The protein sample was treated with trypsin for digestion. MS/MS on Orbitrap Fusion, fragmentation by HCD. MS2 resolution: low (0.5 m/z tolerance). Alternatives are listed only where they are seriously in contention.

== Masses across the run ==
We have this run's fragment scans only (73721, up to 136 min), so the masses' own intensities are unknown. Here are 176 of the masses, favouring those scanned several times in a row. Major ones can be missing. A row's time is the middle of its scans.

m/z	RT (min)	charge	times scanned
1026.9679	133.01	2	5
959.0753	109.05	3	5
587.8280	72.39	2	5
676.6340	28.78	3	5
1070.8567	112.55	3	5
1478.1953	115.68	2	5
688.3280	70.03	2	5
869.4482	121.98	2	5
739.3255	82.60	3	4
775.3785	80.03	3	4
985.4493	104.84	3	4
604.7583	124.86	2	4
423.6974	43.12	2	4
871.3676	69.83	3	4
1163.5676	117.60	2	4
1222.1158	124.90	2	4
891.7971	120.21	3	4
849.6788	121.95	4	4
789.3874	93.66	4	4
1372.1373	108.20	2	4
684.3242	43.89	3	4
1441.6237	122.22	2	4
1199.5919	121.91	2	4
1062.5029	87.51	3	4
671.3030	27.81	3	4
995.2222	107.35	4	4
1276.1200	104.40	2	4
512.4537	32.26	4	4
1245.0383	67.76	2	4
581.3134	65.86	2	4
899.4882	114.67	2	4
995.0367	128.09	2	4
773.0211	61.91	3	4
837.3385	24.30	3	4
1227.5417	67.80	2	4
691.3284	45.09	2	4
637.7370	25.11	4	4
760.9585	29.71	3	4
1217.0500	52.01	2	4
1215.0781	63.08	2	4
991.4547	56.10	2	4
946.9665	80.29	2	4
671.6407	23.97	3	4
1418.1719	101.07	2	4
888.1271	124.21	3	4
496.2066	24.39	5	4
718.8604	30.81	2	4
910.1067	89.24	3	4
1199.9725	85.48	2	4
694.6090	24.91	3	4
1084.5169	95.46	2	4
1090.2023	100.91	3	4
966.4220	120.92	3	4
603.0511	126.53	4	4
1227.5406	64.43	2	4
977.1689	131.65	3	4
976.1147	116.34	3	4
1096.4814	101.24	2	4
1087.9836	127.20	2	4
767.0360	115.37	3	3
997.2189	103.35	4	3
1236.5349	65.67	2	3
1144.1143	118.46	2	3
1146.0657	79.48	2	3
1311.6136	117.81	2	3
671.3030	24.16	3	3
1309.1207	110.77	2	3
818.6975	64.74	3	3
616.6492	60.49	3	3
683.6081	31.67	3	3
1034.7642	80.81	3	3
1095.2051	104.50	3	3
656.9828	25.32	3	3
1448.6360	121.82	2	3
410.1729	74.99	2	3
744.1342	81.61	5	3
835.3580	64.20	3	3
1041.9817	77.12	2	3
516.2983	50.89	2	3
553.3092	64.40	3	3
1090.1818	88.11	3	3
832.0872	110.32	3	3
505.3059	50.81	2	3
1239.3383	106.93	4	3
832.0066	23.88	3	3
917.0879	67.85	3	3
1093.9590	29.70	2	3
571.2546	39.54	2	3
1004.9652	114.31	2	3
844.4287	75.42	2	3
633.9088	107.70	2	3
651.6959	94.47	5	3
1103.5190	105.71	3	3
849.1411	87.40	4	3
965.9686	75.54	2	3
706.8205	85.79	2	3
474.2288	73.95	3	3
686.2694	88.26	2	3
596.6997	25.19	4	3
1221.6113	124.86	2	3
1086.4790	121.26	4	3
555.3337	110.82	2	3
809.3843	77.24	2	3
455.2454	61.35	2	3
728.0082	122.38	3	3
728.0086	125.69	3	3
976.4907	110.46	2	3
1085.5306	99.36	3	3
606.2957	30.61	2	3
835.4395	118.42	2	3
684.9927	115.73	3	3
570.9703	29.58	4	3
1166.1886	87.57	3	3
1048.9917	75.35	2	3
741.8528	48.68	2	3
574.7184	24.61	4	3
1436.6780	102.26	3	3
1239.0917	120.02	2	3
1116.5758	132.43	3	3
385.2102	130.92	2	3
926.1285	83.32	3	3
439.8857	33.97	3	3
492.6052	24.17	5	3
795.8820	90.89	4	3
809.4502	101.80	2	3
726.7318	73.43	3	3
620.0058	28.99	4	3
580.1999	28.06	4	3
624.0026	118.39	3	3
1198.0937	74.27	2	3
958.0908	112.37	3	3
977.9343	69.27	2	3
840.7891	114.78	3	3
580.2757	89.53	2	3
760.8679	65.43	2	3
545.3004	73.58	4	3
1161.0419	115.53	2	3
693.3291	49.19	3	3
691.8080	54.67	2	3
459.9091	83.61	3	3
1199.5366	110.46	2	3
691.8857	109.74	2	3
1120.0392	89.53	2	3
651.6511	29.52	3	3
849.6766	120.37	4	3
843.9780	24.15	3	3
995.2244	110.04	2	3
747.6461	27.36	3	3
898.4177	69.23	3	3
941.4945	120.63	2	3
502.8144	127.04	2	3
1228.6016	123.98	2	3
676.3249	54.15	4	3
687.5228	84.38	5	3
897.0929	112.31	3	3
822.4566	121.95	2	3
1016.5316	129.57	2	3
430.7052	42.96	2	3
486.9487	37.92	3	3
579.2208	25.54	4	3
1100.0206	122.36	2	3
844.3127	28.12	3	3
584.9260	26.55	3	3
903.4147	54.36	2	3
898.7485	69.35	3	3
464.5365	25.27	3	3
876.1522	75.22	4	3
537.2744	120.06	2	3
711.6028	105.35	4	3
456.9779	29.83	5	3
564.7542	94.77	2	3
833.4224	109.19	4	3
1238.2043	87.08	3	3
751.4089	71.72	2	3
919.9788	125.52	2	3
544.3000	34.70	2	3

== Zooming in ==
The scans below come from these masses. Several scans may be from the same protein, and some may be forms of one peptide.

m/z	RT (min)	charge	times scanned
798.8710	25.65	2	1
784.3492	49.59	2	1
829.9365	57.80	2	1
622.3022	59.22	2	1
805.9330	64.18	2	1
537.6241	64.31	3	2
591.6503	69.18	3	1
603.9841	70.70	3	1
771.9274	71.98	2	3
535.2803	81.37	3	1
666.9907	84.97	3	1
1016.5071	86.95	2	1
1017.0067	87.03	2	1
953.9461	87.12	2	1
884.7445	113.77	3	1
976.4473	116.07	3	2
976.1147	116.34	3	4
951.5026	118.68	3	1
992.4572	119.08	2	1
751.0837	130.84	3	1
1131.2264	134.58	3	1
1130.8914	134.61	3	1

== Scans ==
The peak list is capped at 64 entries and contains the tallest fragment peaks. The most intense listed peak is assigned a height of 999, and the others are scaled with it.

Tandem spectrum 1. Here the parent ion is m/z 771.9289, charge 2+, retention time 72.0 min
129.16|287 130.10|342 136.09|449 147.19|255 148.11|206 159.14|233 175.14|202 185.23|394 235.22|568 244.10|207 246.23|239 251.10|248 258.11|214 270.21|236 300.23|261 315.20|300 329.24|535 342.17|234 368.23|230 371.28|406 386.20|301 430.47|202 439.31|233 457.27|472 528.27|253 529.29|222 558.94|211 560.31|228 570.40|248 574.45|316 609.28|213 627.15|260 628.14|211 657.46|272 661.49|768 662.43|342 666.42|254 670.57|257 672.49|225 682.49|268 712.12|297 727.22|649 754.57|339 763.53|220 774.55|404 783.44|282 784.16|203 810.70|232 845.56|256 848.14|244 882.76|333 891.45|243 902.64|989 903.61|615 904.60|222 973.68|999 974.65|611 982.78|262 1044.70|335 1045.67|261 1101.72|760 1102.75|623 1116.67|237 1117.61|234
Peak identities: y1 at 147.19, y2 at 246.23, y4 at 430.47, y6 at 574.45, y7 at 661.49, y8 at 774.55, y9 at 845.56, y10 at 902.64, y11 at 973.68, y12 at 1044.70, y13 at 1101.72, b4 at 371.28, b7 at 570.40, y1-H2O at 129.16, y7 isotope at 662.43, y10 isotope at 903.61, y11 isotope at 974.65, y12 isotope at 1045.67, y13 isotope at 1102.75
Shortlist:
* AAIDAGAAGAISGSAIVK - 99%

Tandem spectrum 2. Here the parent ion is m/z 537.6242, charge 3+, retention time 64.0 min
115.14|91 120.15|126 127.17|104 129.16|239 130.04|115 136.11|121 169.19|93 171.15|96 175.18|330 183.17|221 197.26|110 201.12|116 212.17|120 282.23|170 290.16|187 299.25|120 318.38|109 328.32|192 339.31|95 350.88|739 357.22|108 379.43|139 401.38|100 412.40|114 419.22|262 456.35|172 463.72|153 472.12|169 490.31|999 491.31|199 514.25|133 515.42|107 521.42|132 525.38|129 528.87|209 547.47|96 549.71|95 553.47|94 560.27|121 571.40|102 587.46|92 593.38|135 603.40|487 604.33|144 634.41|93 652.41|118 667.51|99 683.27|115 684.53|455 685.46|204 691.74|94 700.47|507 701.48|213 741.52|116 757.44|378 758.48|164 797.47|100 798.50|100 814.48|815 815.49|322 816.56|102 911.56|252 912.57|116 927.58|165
Peak identities: y1 at 175.18, y2 at 290.16, y3 at 419.22, y4 at 490.31, y5 at 603.40, y6 at 700.47, y6^2 at 350.88, y7 at 757.44, y7^2 at 379.43, y8 at 814.48, y9 at 927.58, b3 at 357.22, b5 at 553.47, b6 at 684.53, b9 at 911.56, b9^2 at 456.35, b3-H2O at 339.31, a5 at 525.38, b7 or y8-NH3 at 797.47, y4 isotope at 491.31, y5 isotope at 604.33, b6 isotope at 685.46, y6 isotope at 701.48, y7 isotope at 758.48, y8 isotope at 815.49, b9 isotope at 912.57
Shortlist:
* LDKPVMLGGPLAEDR - 99%

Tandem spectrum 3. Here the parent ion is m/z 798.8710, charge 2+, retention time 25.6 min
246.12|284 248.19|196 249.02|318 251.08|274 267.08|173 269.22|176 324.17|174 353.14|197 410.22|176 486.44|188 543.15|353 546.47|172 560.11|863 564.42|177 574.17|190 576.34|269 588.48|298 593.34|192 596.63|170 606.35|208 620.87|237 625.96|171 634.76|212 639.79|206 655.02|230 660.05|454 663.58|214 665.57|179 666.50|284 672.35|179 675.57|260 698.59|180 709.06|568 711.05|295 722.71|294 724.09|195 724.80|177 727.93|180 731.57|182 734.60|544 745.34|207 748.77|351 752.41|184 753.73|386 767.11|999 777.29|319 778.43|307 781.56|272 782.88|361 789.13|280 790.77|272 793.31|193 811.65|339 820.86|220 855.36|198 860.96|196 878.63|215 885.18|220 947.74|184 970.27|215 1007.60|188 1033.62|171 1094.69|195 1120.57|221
Peak identities: y2 at 248.19, y5 at 564.42, y6 at 663.58, y7 at 777.29, y13^2 at 748.77, b2 at 249.02, b9 at 1033.62, b10 at 1120.57
Shortlist:
* TFATM[Oxidation]DHNVSTQTK - 99%

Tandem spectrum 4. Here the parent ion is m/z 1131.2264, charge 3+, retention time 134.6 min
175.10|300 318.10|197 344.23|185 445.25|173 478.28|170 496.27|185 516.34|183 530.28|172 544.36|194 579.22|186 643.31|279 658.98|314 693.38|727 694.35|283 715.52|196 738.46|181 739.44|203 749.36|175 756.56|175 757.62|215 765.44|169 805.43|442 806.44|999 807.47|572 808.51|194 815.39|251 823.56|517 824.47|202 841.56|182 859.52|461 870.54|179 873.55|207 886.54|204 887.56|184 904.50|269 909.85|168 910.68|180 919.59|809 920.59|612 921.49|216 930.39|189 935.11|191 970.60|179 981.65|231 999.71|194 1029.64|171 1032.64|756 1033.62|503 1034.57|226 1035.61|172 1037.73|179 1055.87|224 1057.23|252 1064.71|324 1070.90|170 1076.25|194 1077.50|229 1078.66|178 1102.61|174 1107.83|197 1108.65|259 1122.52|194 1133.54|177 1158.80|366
Peak identities: y1 at 175.10, y4 at 478.28, y5 at 579.22, y6 at 693.38, y7 at 806.44, y8 at 919.59, y9 at 1032.64, y18^2 at 981.65, b3 at 318.10, b5 at 544.36, b12^2 at 658.98, b13^2 at 715.52, b15^2 at 823.56, b19^2 at 1037.73, a5 at 516.34, y6 isotope at 694.35, y7 isotope at 807.47, y8 isotope at 920.59, y9 isotope at 1033.62
Shortlist:
* MADLLDATHGYQLTDVAEEADVLLLNTCSIR via the M+1 peak - 85%

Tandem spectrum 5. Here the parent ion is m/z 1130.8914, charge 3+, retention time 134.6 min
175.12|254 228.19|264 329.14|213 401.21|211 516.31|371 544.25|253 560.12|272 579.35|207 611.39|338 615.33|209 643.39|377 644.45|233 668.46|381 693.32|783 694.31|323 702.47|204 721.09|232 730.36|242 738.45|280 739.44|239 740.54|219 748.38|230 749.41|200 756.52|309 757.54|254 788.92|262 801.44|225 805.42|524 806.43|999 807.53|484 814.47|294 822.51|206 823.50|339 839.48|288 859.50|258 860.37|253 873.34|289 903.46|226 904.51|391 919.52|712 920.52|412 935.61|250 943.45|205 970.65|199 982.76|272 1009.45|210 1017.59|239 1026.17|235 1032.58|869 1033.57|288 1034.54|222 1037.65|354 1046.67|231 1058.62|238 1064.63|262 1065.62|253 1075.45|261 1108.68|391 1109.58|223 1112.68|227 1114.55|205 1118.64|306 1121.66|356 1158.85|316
Peak identities: y1 at 175.12, y5 at 579.35, y6 at 693.32, y7 at 806.43, y8 at 919.52, y9 at 1032.58, b5 at 544.25, b7 at 730.36, b15^2 at 823.50, b19^2 at 1037.65, y10-NH3 at 1114.55, b21-H2O^2 at 1121.66, y16^2 or b16^2 at 873.34, y6 isotope at 694.31, y7 isotope at 807.53, y8 isotope at 920.52, y9 isotope at 1033.57
Shortlist:
* MADLLDATHGYQLTDVAEEADVLLLNTCSIR - 90%

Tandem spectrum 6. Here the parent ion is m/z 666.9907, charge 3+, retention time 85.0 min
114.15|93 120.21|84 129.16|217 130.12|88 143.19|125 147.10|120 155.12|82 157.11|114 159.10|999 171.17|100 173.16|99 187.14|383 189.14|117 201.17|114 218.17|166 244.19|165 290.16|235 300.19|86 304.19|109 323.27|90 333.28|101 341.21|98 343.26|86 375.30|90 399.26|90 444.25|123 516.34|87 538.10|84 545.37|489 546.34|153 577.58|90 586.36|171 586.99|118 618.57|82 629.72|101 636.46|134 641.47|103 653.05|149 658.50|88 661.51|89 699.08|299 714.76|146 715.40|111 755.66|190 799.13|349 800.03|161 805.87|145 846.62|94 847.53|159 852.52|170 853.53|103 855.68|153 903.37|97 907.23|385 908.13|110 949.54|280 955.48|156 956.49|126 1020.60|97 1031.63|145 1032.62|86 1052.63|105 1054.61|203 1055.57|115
Peak identities: y1 at 147.10, y2 at 218.17, y3 at 333.28, y5 at 545.37, y6 at 658.50, y7 at 715.40, y8 at 852.52, y9 at 955.48, y10 at 1054.61, y11^2 at 577.58, y13^2 at 699.08, y14^2 at 755.66, y15^2 at 799.13, y16^2 at 855.68, y17^2 at 907.23, b2 at 187.14, b3 at 290.16, y1-H2O at 129.16, y2-NH3 at 201.17, a2 at 159.10, y5 isotope at 546.34, y8 isotope at 853.53, y10 isotope at 1055.57
Shortlist:
* SVCISINEVVCHGIPDDAK - 90%

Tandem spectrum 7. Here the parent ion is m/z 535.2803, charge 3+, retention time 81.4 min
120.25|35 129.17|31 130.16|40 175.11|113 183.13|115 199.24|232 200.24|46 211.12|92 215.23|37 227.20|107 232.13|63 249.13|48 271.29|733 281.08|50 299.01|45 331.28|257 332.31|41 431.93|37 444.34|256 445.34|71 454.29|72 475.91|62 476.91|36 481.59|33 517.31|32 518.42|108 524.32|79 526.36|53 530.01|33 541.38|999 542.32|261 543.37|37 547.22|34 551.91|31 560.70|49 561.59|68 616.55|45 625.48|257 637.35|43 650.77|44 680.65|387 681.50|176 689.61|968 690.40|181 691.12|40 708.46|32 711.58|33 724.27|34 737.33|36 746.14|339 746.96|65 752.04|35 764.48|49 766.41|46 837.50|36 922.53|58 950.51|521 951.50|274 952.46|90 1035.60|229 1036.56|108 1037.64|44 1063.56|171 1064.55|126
Peak identities: y1 at 175.11, y2 at 232.13, y3 at 331.28, y4 at 444.34, y5 at 541.38, y5^2 at 271.29, y7 at 711.58, y11^2 at 625.48, y12^2 at 689.61, y13^2 at 746.14, b2 at 227.20, b6 at 764.48, b8 at 950.51, b8^2 at 475.91, b9 at 1063.56, y2-NH3 at 215.23, y5-NH3 at 524.32, a2 at 199.24, y4 isotope at 445.34, y5 isotope at 542.32, b8 isotope at 951.50, b9 isotope at 1064.55
Shortlist:
* LLQEEEEGLPLVGR plus a sodium ion in place of a proton (+21.982 Da), site not determined - 90%

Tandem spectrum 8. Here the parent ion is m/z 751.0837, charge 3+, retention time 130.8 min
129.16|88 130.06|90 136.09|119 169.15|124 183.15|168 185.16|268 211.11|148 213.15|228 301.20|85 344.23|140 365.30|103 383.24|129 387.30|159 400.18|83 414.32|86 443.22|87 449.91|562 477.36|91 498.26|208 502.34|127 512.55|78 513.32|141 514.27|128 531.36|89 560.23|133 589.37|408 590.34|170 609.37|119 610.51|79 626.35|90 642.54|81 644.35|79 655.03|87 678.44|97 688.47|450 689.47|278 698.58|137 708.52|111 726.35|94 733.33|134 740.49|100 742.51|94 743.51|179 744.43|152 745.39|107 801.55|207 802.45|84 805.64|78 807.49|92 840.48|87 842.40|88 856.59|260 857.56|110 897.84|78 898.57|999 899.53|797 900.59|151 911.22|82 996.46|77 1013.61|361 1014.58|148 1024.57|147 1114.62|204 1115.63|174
Peak identities: y3 at 387.30, y4 at 502.34, y5 at 589.37, y6 at 688.47, y7 at 801.55, y8 at 898.57, y8^2 at 449.91, y9 at 1013.61, y10 at 1114.62, y13^2 at 698.58, b2 at 213.15, b3 at 344.23, b4 at 443.22, b7 at 743.51, b8 at 856.59, b10 at 1024.57, a2 at 185.16, b7-NH3 or b14^2 at 726.35, y5 isotope at 590.34, y7 isotope at 802.45, b8 isotope at 857.56, y9 isotope at 1014.58, y10 isotope at 1115.63
Shortlist:
* LVMVANDLPALTDPLVSDVLR - 99%

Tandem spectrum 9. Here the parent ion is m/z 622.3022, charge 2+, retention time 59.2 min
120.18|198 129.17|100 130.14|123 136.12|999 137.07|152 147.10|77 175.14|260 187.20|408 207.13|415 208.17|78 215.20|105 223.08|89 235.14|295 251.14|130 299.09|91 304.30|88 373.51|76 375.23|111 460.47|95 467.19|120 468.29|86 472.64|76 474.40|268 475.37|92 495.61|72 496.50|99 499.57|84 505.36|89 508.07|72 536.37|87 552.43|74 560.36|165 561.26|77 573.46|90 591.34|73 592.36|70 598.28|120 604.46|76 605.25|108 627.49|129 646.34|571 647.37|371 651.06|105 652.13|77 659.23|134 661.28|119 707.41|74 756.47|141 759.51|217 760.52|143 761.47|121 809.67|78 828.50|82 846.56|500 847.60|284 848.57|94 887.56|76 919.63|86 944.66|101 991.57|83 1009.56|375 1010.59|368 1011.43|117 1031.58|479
Peak identities: y1 at 175.14, y2 at 304.30, y3 at 375.23, y4 at 474.40, y6 at 646.34, y7 at 759.51, y8 at 846.56, y9 at 1009.56, y9^2 at 505.36, b2 at 235.14, b5 at 598.28, y8-H2O at 828.50, y9-H2O at 991.57, b4-H2O at 467.19, a2 at 207.13, imm. Y at 136.12, y4 isotope at 475.37, y8 isotope at 847.60
Shortlist:
* AYYSIGDVAER - 99%

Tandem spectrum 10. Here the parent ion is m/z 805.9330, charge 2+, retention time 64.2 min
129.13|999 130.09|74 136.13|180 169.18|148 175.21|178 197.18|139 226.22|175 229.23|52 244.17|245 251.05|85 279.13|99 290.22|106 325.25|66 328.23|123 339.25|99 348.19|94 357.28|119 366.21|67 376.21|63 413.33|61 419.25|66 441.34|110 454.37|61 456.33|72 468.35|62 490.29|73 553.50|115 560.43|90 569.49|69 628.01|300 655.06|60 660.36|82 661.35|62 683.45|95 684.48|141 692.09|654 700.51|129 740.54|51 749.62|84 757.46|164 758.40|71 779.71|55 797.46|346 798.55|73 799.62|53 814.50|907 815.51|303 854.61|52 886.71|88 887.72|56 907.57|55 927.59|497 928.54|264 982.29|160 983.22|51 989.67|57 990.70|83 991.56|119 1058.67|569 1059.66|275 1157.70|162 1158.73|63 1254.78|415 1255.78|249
Same neutral mass as scan 2, at another charge and at about the same time. Shared peaks include scan 2's y1, y2, y3, y4, y6, y7, y8 and y9.
Peak identities: y1 at 175.21, y2 at 290.22, y3 at 419.25, y4 at 490.29, y6 at 700.51, y7 at 757.46, y8 at 814.50, y9 at 927.59, y10 at 1058.67, y11 at 1157.70, y12 at 1254.78, y12^2 at 628.01, y13^2 at 692.09, y14^2 at 749.62, b2 at 229.23, b3 at 357.28, b4 at 454.37, b5 at 553.50, b6 at 684.48, b8 at 854.61, y6-NH3 at 683.45, b3-H2O at 339.25, b10-H2O at 990.70, b10-NH3 at 991.56, y7 isotope at 758.40, y8 isotope at 815.51, y9 isotope at 928.54, y10 isotope at 1059.66, y11 isotope at 1158.73, y12 isotope at 1255.78
Shortlist:
* LDKPVMLGGPLAEDR - 99%

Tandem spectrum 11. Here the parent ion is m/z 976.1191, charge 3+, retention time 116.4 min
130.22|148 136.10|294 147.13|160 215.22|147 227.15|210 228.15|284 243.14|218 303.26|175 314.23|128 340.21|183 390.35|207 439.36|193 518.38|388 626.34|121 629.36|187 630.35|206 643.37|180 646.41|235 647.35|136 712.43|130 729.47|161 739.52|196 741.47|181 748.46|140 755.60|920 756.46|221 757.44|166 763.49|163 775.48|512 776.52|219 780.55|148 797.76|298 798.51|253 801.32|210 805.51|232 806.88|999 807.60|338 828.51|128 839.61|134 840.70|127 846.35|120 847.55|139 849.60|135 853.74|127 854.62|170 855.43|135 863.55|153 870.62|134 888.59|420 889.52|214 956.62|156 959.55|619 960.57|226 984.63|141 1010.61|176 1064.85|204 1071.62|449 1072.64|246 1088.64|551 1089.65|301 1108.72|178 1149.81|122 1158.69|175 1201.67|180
Peak identities: y1 at 147.13, y3 at 303.26, y4 at 390.35, y6 at 518.38, y7 at 646.41, y8 at 775.48, y9 at 888.59, y10 at 959.55, y11 at 1088.64, y12 at 1201.67, b13^2 at 630.35, b15^2 at 763.49, b16^2 at 806.88, b17^2 at 863.55, b19^2 at 984.63, y7-NH3 at 629.36, y11-NH3 at 1071.62, b17-H2O^2 at 854.62, b2 or y2-H2O at 228.15, imm. Y at 136.10, y8 isotope at 776.52, y9 isotope at 889.52, y10 isotope at 960.57, y11-NH3 isotope at 1072.64, y11 isotope at 1089.65
Shortlist:
* LNDACCGTAHSSVYCSILEALEQGASGVK - 90%

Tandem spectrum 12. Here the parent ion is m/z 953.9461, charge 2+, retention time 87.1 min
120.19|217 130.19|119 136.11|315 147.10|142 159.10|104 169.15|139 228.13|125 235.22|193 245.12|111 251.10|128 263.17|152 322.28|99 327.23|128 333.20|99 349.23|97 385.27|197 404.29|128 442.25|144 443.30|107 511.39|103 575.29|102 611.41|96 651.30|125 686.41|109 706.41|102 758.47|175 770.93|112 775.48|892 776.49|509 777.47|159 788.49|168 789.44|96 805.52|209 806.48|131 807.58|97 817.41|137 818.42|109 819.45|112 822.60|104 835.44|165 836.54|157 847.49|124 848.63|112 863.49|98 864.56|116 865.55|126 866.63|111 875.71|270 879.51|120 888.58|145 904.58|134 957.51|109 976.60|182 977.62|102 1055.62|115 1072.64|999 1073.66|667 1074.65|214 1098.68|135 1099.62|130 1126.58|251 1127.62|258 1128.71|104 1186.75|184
Peak identities: y2 at 322.28, y6 at 775.48, y7 at 888.58, y9 at 1072.64, y10 at 1186.75, b2 at 245.12, b7 at 835.44, y9-NH3 at 1055.62, b5-H2O at 575.29, b7-H2O at 817.41, y6-NH3 or y13^2 at 758.47, imm. F at 120.19, y6 isotope at 776.49, y9 isotope at 1073.66
Shortlist:
* EDFNSQNPSLPLNEFR - 90%

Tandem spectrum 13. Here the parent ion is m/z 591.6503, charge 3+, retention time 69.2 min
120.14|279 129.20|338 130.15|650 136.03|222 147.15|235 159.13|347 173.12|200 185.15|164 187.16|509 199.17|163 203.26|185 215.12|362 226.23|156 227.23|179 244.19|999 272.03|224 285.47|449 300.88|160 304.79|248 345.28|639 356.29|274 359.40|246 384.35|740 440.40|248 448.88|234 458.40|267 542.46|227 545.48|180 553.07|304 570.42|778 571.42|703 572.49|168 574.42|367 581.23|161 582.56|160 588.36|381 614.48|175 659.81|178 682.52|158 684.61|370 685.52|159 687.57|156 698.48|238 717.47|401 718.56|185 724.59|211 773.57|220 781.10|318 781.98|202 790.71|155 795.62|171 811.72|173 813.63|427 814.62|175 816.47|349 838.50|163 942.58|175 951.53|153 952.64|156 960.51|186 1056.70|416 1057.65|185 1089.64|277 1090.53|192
Peak identities: y1 at 147.15, y2 at 244.19, y3 at 345.28, y4 at 458.40, y6 at 684.61, y7 at 813.63, y10 at 1056.70, b3 at 384.35, b4 at 570.42, b5 at 717.47, b5^2 at 359.40, b8 at 960.51, b9 at 1089.64, b9^2 at 545.48, y1-NH3 at 130.15, y2-H2O at 226.23, y2-NH3 at 227.23, y4-H2O at 440.40, y7-H2O at 795.62, a3 at 356.29, a4 at 542.46, a1 or y1-H2O at 129.20, y8 or b8-H2O at 942.58, imm. W at 159.13, y6 isotope at 685.52, b5 isotope at 718.56, y7 isotope at 814.62, y10 isotope at 1057.65, b9 isotope at 1090.53
Shortlist:
* RQVWM[Oxidation]GGEELILTPK - 99%

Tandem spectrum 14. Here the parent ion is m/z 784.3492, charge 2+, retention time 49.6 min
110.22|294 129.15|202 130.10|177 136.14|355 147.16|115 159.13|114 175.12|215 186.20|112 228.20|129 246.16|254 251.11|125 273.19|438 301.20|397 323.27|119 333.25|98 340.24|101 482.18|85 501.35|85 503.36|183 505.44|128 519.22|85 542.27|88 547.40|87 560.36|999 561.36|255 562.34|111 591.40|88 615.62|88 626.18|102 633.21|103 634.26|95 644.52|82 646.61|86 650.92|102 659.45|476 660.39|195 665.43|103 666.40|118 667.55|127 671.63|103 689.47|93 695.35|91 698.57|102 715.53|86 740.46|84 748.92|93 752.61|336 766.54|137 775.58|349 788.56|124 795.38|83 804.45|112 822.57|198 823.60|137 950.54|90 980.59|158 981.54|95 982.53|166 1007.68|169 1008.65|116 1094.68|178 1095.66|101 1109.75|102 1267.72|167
Peak identities: y1 at 175.12, y2 at 246.16, y3 at 333.25, y4 at 519.22, y5 at 666.40, y6 at 795.38, y8 at 980.59, y9 at 1109.75, y11 at 1267.72, b2 at 301.20, y2-H2O at 228.20, y4-H2O at 501.35, b3-H2O at 340.24, a2 at 273.19, a5 at 560.36, parent-H2O^2 at 775.58, imm. Y at 136.14, imm. W at 159.13, y8 isotope at 981.54
Shortlist:
* HYGTEGQEFWSAR - 99%

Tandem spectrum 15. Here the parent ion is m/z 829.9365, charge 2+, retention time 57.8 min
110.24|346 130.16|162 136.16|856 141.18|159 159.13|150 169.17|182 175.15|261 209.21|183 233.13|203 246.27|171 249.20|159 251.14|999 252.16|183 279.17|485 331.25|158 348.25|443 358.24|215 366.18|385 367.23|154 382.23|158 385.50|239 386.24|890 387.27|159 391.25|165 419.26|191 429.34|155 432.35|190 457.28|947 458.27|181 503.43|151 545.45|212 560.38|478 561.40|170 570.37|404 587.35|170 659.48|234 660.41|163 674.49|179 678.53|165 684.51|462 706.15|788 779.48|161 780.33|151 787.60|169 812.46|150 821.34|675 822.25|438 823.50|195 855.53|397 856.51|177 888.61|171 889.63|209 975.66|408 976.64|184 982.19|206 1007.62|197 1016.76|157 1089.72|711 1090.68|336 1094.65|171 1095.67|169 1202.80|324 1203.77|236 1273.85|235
Peak identities: y1 at 175.15, y4 at 432.35, y5 at 545.45, y6 at 674.49, y7 at 787.60, y8 at 888.61, y9 at 975.66, y10 at 1089.72, y11 at 1202.80, y12 at 1273.85, y13^2 at 706.15, b2 at 249.20, b3 at 386.24, b4 at 457.28, b5 at 570.37, b6 at 684.51, b8-NH3 at 855.53, a3 at 358.24, a4 at 429.34, parent-H2O^2 at 821.34, imm. H at 110.24, b3 isotope at 387.27, b4 isotope at 458.27, b8-NH3 isotope at 856.51, y9 isotope at 976.64, y10 isotope at 1090.68, y11 isotope at 1203.77
Shortlist:
* [Gln->pyro-Glu]-QHHALNSTLEISGLR - 99%

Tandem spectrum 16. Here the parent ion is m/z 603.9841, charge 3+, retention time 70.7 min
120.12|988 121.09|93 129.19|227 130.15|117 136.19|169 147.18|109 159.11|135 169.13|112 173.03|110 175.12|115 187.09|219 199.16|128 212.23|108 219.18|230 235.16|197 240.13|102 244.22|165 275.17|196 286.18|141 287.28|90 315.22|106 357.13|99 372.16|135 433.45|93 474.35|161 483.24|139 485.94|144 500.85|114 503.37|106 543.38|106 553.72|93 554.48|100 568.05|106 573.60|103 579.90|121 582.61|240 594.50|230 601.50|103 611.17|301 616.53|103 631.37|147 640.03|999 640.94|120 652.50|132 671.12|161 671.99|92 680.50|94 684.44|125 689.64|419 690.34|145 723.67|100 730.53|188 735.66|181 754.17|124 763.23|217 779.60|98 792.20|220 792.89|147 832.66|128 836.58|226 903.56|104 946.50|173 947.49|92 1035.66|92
Peak identities: y1 at 147.18, y2 at 275.17, y4 at 503.37, y5 at 616.53, y6 at 779.60, y7 at 836.58, y9 at 1035.66, y11^2 at 582.61, y12^2 at 640.03, y13^2 at 689.64, y14^2 at 763.23, b2 at 187.09, b3 at 286.18, b2-H2O at 169.13, a2 at 159.11, imm. F at 120.12, imm. Y at 136.19
Shortlist:
* EGVFVN[Deamidated]GAAQGYLIDKK - 98%

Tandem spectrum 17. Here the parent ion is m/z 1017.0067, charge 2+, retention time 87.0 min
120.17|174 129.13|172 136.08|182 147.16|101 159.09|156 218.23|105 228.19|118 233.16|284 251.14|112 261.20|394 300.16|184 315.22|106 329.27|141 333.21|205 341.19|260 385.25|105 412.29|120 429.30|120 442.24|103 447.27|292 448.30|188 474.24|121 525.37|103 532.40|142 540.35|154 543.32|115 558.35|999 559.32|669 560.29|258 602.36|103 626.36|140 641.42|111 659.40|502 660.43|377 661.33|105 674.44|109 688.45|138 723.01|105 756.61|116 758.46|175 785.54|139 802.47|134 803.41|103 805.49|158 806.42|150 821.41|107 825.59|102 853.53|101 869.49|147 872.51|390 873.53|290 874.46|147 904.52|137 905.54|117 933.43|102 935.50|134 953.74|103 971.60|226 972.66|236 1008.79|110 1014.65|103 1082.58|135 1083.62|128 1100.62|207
Peak identities: y1 at 147.16, y2 at 218.23, y3 at 333.21, y5 at 558.35, y6 at 659.40, y7 at 758.46, y9 at 972.66, y10 at 1100.62, b2 at 261.20, b4 at 447.27, b6 at 688.45, b7 at 802.47, b8 at 933.43, y1-H2O at 129.13, y5-H2O at 540.35, y6-H2O at 641.42, y10-H2O at 1082.58, b4-H2O at 429.30, a2 at 233.16, a5 at 532.40, y3-H2O or b3-NH3 at 315.22
Shortlist:
* FLADIQNMQVN[Deamidated]VTPQDAK - 55%
* FLADIQNMQ[Deamidated]VNVTPQDAK - 30%
* FLADIQNMQVNVTPQDAK via the M+1 peak - 5%

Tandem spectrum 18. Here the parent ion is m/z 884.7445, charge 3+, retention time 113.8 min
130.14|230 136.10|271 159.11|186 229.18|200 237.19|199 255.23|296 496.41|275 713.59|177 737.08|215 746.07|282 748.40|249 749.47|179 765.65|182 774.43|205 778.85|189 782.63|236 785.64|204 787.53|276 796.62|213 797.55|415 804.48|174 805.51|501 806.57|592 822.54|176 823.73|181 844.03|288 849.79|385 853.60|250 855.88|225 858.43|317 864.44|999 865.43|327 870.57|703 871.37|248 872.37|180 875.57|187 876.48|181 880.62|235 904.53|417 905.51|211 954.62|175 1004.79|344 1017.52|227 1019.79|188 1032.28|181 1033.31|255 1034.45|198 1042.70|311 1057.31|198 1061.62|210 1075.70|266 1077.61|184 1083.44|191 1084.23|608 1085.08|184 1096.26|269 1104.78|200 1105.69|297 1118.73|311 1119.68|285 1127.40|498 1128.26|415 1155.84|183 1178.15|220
Peak identities: y7 at 805.51, y11 at 1105.69, b2 at 229.18, b10 at 1077.61, b14^2 at 774.43, b16^2 at 853.60, y1-NH3 at 159.11, y10-NH3 at 1017.52, imm. Y at 136.10
Shortlist:
* EVVEEAYAADPEMIASAACDIQAVR[+0.9840] - 40%

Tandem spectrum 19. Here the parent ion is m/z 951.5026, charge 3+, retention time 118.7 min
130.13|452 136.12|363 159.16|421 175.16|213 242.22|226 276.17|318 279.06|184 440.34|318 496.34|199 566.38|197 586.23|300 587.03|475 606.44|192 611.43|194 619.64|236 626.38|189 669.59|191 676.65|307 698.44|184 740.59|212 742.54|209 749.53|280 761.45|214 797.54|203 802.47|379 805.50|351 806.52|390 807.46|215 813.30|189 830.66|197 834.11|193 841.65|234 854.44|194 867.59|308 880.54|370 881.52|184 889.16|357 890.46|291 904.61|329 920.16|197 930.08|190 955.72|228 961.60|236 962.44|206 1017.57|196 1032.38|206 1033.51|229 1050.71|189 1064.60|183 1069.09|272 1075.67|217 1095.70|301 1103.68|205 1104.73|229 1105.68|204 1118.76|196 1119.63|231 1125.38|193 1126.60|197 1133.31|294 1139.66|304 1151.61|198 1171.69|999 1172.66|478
Peak identities: y1 at 175.16, y2 at 276.17, y6 at 761.45, y7 at 890.46, y8 at 961.60, y10 at 1171.69, b7 at 698.44, b12 at 1139.66, b14^2 at 676.65, b16^2 at 740.59, b18^2 at 841.65, y14-H2O^2 at 742.54, y21-H2O^2 at 1069.09, y22-H2O^2 at 1119.63, y10 isotope at 1172.66
Shortlist:
* LLAGLETPTAGDVLAGTTPLAEIQEDTR - 90%

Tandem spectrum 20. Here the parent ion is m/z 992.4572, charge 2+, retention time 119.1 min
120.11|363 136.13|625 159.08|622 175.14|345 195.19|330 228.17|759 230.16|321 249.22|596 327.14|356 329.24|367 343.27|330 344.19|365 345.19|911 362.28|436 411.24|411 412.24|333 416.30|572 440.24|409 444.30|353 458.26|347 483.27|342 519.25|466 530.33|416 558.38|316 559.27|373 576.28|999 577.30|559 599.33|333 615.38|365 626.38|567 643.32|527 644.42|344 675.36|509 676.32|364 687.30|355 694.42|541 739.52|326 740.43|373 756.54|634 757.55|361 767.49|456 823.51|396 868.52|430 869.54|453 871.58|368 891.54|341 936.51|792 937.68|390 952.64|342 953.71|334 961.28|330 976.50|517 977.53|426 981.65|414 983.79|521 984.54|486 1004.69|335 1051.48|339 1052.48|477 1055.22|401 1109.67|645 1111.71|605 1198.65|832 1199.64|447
Peak identities: y1 at 175.14, y6 at 694.42, y7 at 823.51, y8 at 936.51, y9 at 1051.48, y10 at 1198.65, b3 at 230.16, b4 at 345.19, b5 at 444.30, b7 at 687.30, b4-H2O at 327.14, b6-H2O at 483.27, parent-H2O^2 at 983.79, imm. F at 120.11, y8 isotope at 937.68, y10 isotope at 1199.64
Shortlist:
* TGADVGWVFDLEGEEGFR - 99%

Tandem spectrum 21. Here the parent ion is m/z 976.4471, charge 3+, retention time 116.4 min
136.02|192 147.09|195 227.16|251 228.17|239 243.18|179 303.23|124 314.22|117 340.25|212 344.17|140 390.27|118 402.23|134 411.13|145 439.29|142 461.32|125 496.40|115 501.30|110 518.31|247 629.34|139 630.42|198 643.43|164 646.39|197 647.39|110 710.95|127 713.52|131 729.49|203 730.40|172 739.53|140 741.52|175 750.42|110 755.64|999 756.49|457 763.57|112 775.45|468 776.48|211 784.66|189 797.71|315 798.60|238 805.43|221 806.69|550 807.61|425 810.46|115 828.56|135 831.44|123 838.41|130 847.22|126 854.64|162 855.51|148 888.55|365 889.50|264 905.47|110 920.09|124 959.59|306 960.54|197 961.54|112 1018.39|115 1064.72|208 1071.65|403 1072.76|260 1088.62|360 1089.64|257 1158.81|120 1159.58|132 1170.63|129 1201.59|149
Peak identities: y1 at 147.09, y3 at 303.23, y4 at 390.27, y5 at 461.32, y6 at 518.31, y7 at 646.39, y8 at 775.45, y9 at 888.55, y10 at 959.59, y11 at 1088.62, y12 at 1201.59, b13^2 at 630.42, b15^2 at 763.57, b16^2 at 806.69, b18^2 at 920.09, y6-NH3 at 501.30, y7-NH3 at 629.34, b9-H2O at 831.44, b17-H2O^2 at 854.64, imm. Y at 136.02, y7 isotope at 647.39, y8 isotope at 776.48, y9 isotope at 889.50, y10 isotope at 960.54, y11 isotope at 1089.64
Shortlist:
* LNDACCGTAHSSVYCSILEALEQGASGVK via the M+1 peak - 45%
* LN[+0.9840]DACCGTAHSSVYCSILEALEQGASGVK - 40%

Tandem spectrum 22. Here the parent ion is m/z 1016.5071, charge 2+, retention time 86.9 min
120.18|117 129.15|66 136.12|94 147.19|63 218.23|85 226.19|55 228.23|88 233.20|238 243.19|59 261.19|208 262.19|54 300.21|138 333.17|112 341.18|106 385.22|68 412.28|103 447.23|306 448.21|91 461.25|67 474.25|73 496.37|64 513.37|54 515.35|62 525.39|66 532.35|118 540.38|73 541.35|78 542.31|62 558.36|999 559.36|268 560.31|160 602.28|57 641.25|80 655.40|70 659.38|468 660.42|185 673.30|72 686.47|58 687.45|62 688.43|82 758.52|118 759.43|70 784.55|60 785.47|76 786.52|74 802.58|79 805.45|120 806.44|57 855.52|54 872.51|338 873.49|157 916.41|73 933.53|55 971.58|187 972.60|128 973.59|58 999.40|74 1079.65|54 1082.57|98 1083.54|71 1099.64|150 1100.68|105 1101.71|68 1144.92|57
Peak identities: y1 at 147.19, y2 at 218.23, y3 at 333.17, y4 at 461.25, y5 at 558.36, y6 at 659.38, y7 at 758.52, y8 at 872.51, y9 at 971.58, y10 at 1099.64, b2 at 261.19, b4 at 447.23, b5 at 560.31, b6 at 688.43, b7 at 802.58, b8 at 933.53, y1-H2O at 129.15, y5-H2O at 540.38, y8-NH3 at 855.52, y10-NH3 at 1082.57, b2-H2O at 243.19, b7-NH3 at 785.47, b8-NH3 at 916.41, a2 at 233.20, a5 at 532.35, b4 isotope at 448.21, y5 isotope at 559.36, y7 isotope at 759.43, y8 isotope at 873.49, y9 isotope at 972.60, y10-NH3 isotope at 1083.54, y10 isotope at 1100.68
Shortlist:
* FLADIQNMQVNVTPQDAK - 99%

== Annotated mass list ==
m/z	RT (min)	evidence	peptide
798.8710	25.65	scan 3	TFATM[Oxidation]DHNVSTQTK
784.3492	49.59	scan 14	HYGTEGQEFWSAR
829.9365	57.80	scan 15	[Gln->pyro-Glu]-QHHALNSTLEISGLR
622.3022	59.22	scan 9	AYYSIGDVAER
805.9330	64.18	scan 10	LDKPVMLGGPLAEDR
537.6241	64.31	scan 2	LDKPVMLGGPLAEDR
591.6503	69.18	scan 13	RQVWM[Oxidation]GGEELILTPK
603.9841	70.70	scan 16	EGVFVN[Deamidated]GAAQGYLIDKK
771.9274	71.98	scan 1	AAIDAGAAGAISGSAIVK
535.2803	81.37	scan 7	LLQEEEEGLPLVGR and a sodium ion in place of a proton (+21.982 Da), position not fixed by the fragments
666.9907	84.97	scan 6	SVCISINEVVCHGIPDDAK
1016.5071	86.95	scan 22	FLADIQNMQVNVTPQDAK
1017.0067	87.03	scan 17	FLADIQNMQVN[Deamidated]VTPQDAK (modification uncertain)
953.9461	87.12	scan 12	EDFNSQNPSLPLNEFR
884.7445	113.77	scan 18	EVVEEAYAADPEMIASAACDIQAVR[+0.9840] (only a guess)
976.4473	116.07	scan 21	LNDACCGTAHSSVYCSILEALEQGASGVK via the M+1 peak (only a guess)
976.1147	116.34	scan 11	LNDACCGTAHSSVYCSILEALEQGASGVK
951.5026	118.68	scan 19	LLAGLETPTAGDVLAGTTPLAEIQEDTR
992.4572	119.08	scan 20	TGADVGWVFDLEGEEGFR
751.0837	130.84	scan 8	LVMVANDLPALTDPLVSDVLR
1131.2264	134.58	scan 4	MADLLDATHGYQLTDVAEEADVLLLNTCSIR via the M+1 peak
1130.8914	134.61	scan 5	MADLLDATHGYQLTDVAEEADVLLLNTCSIR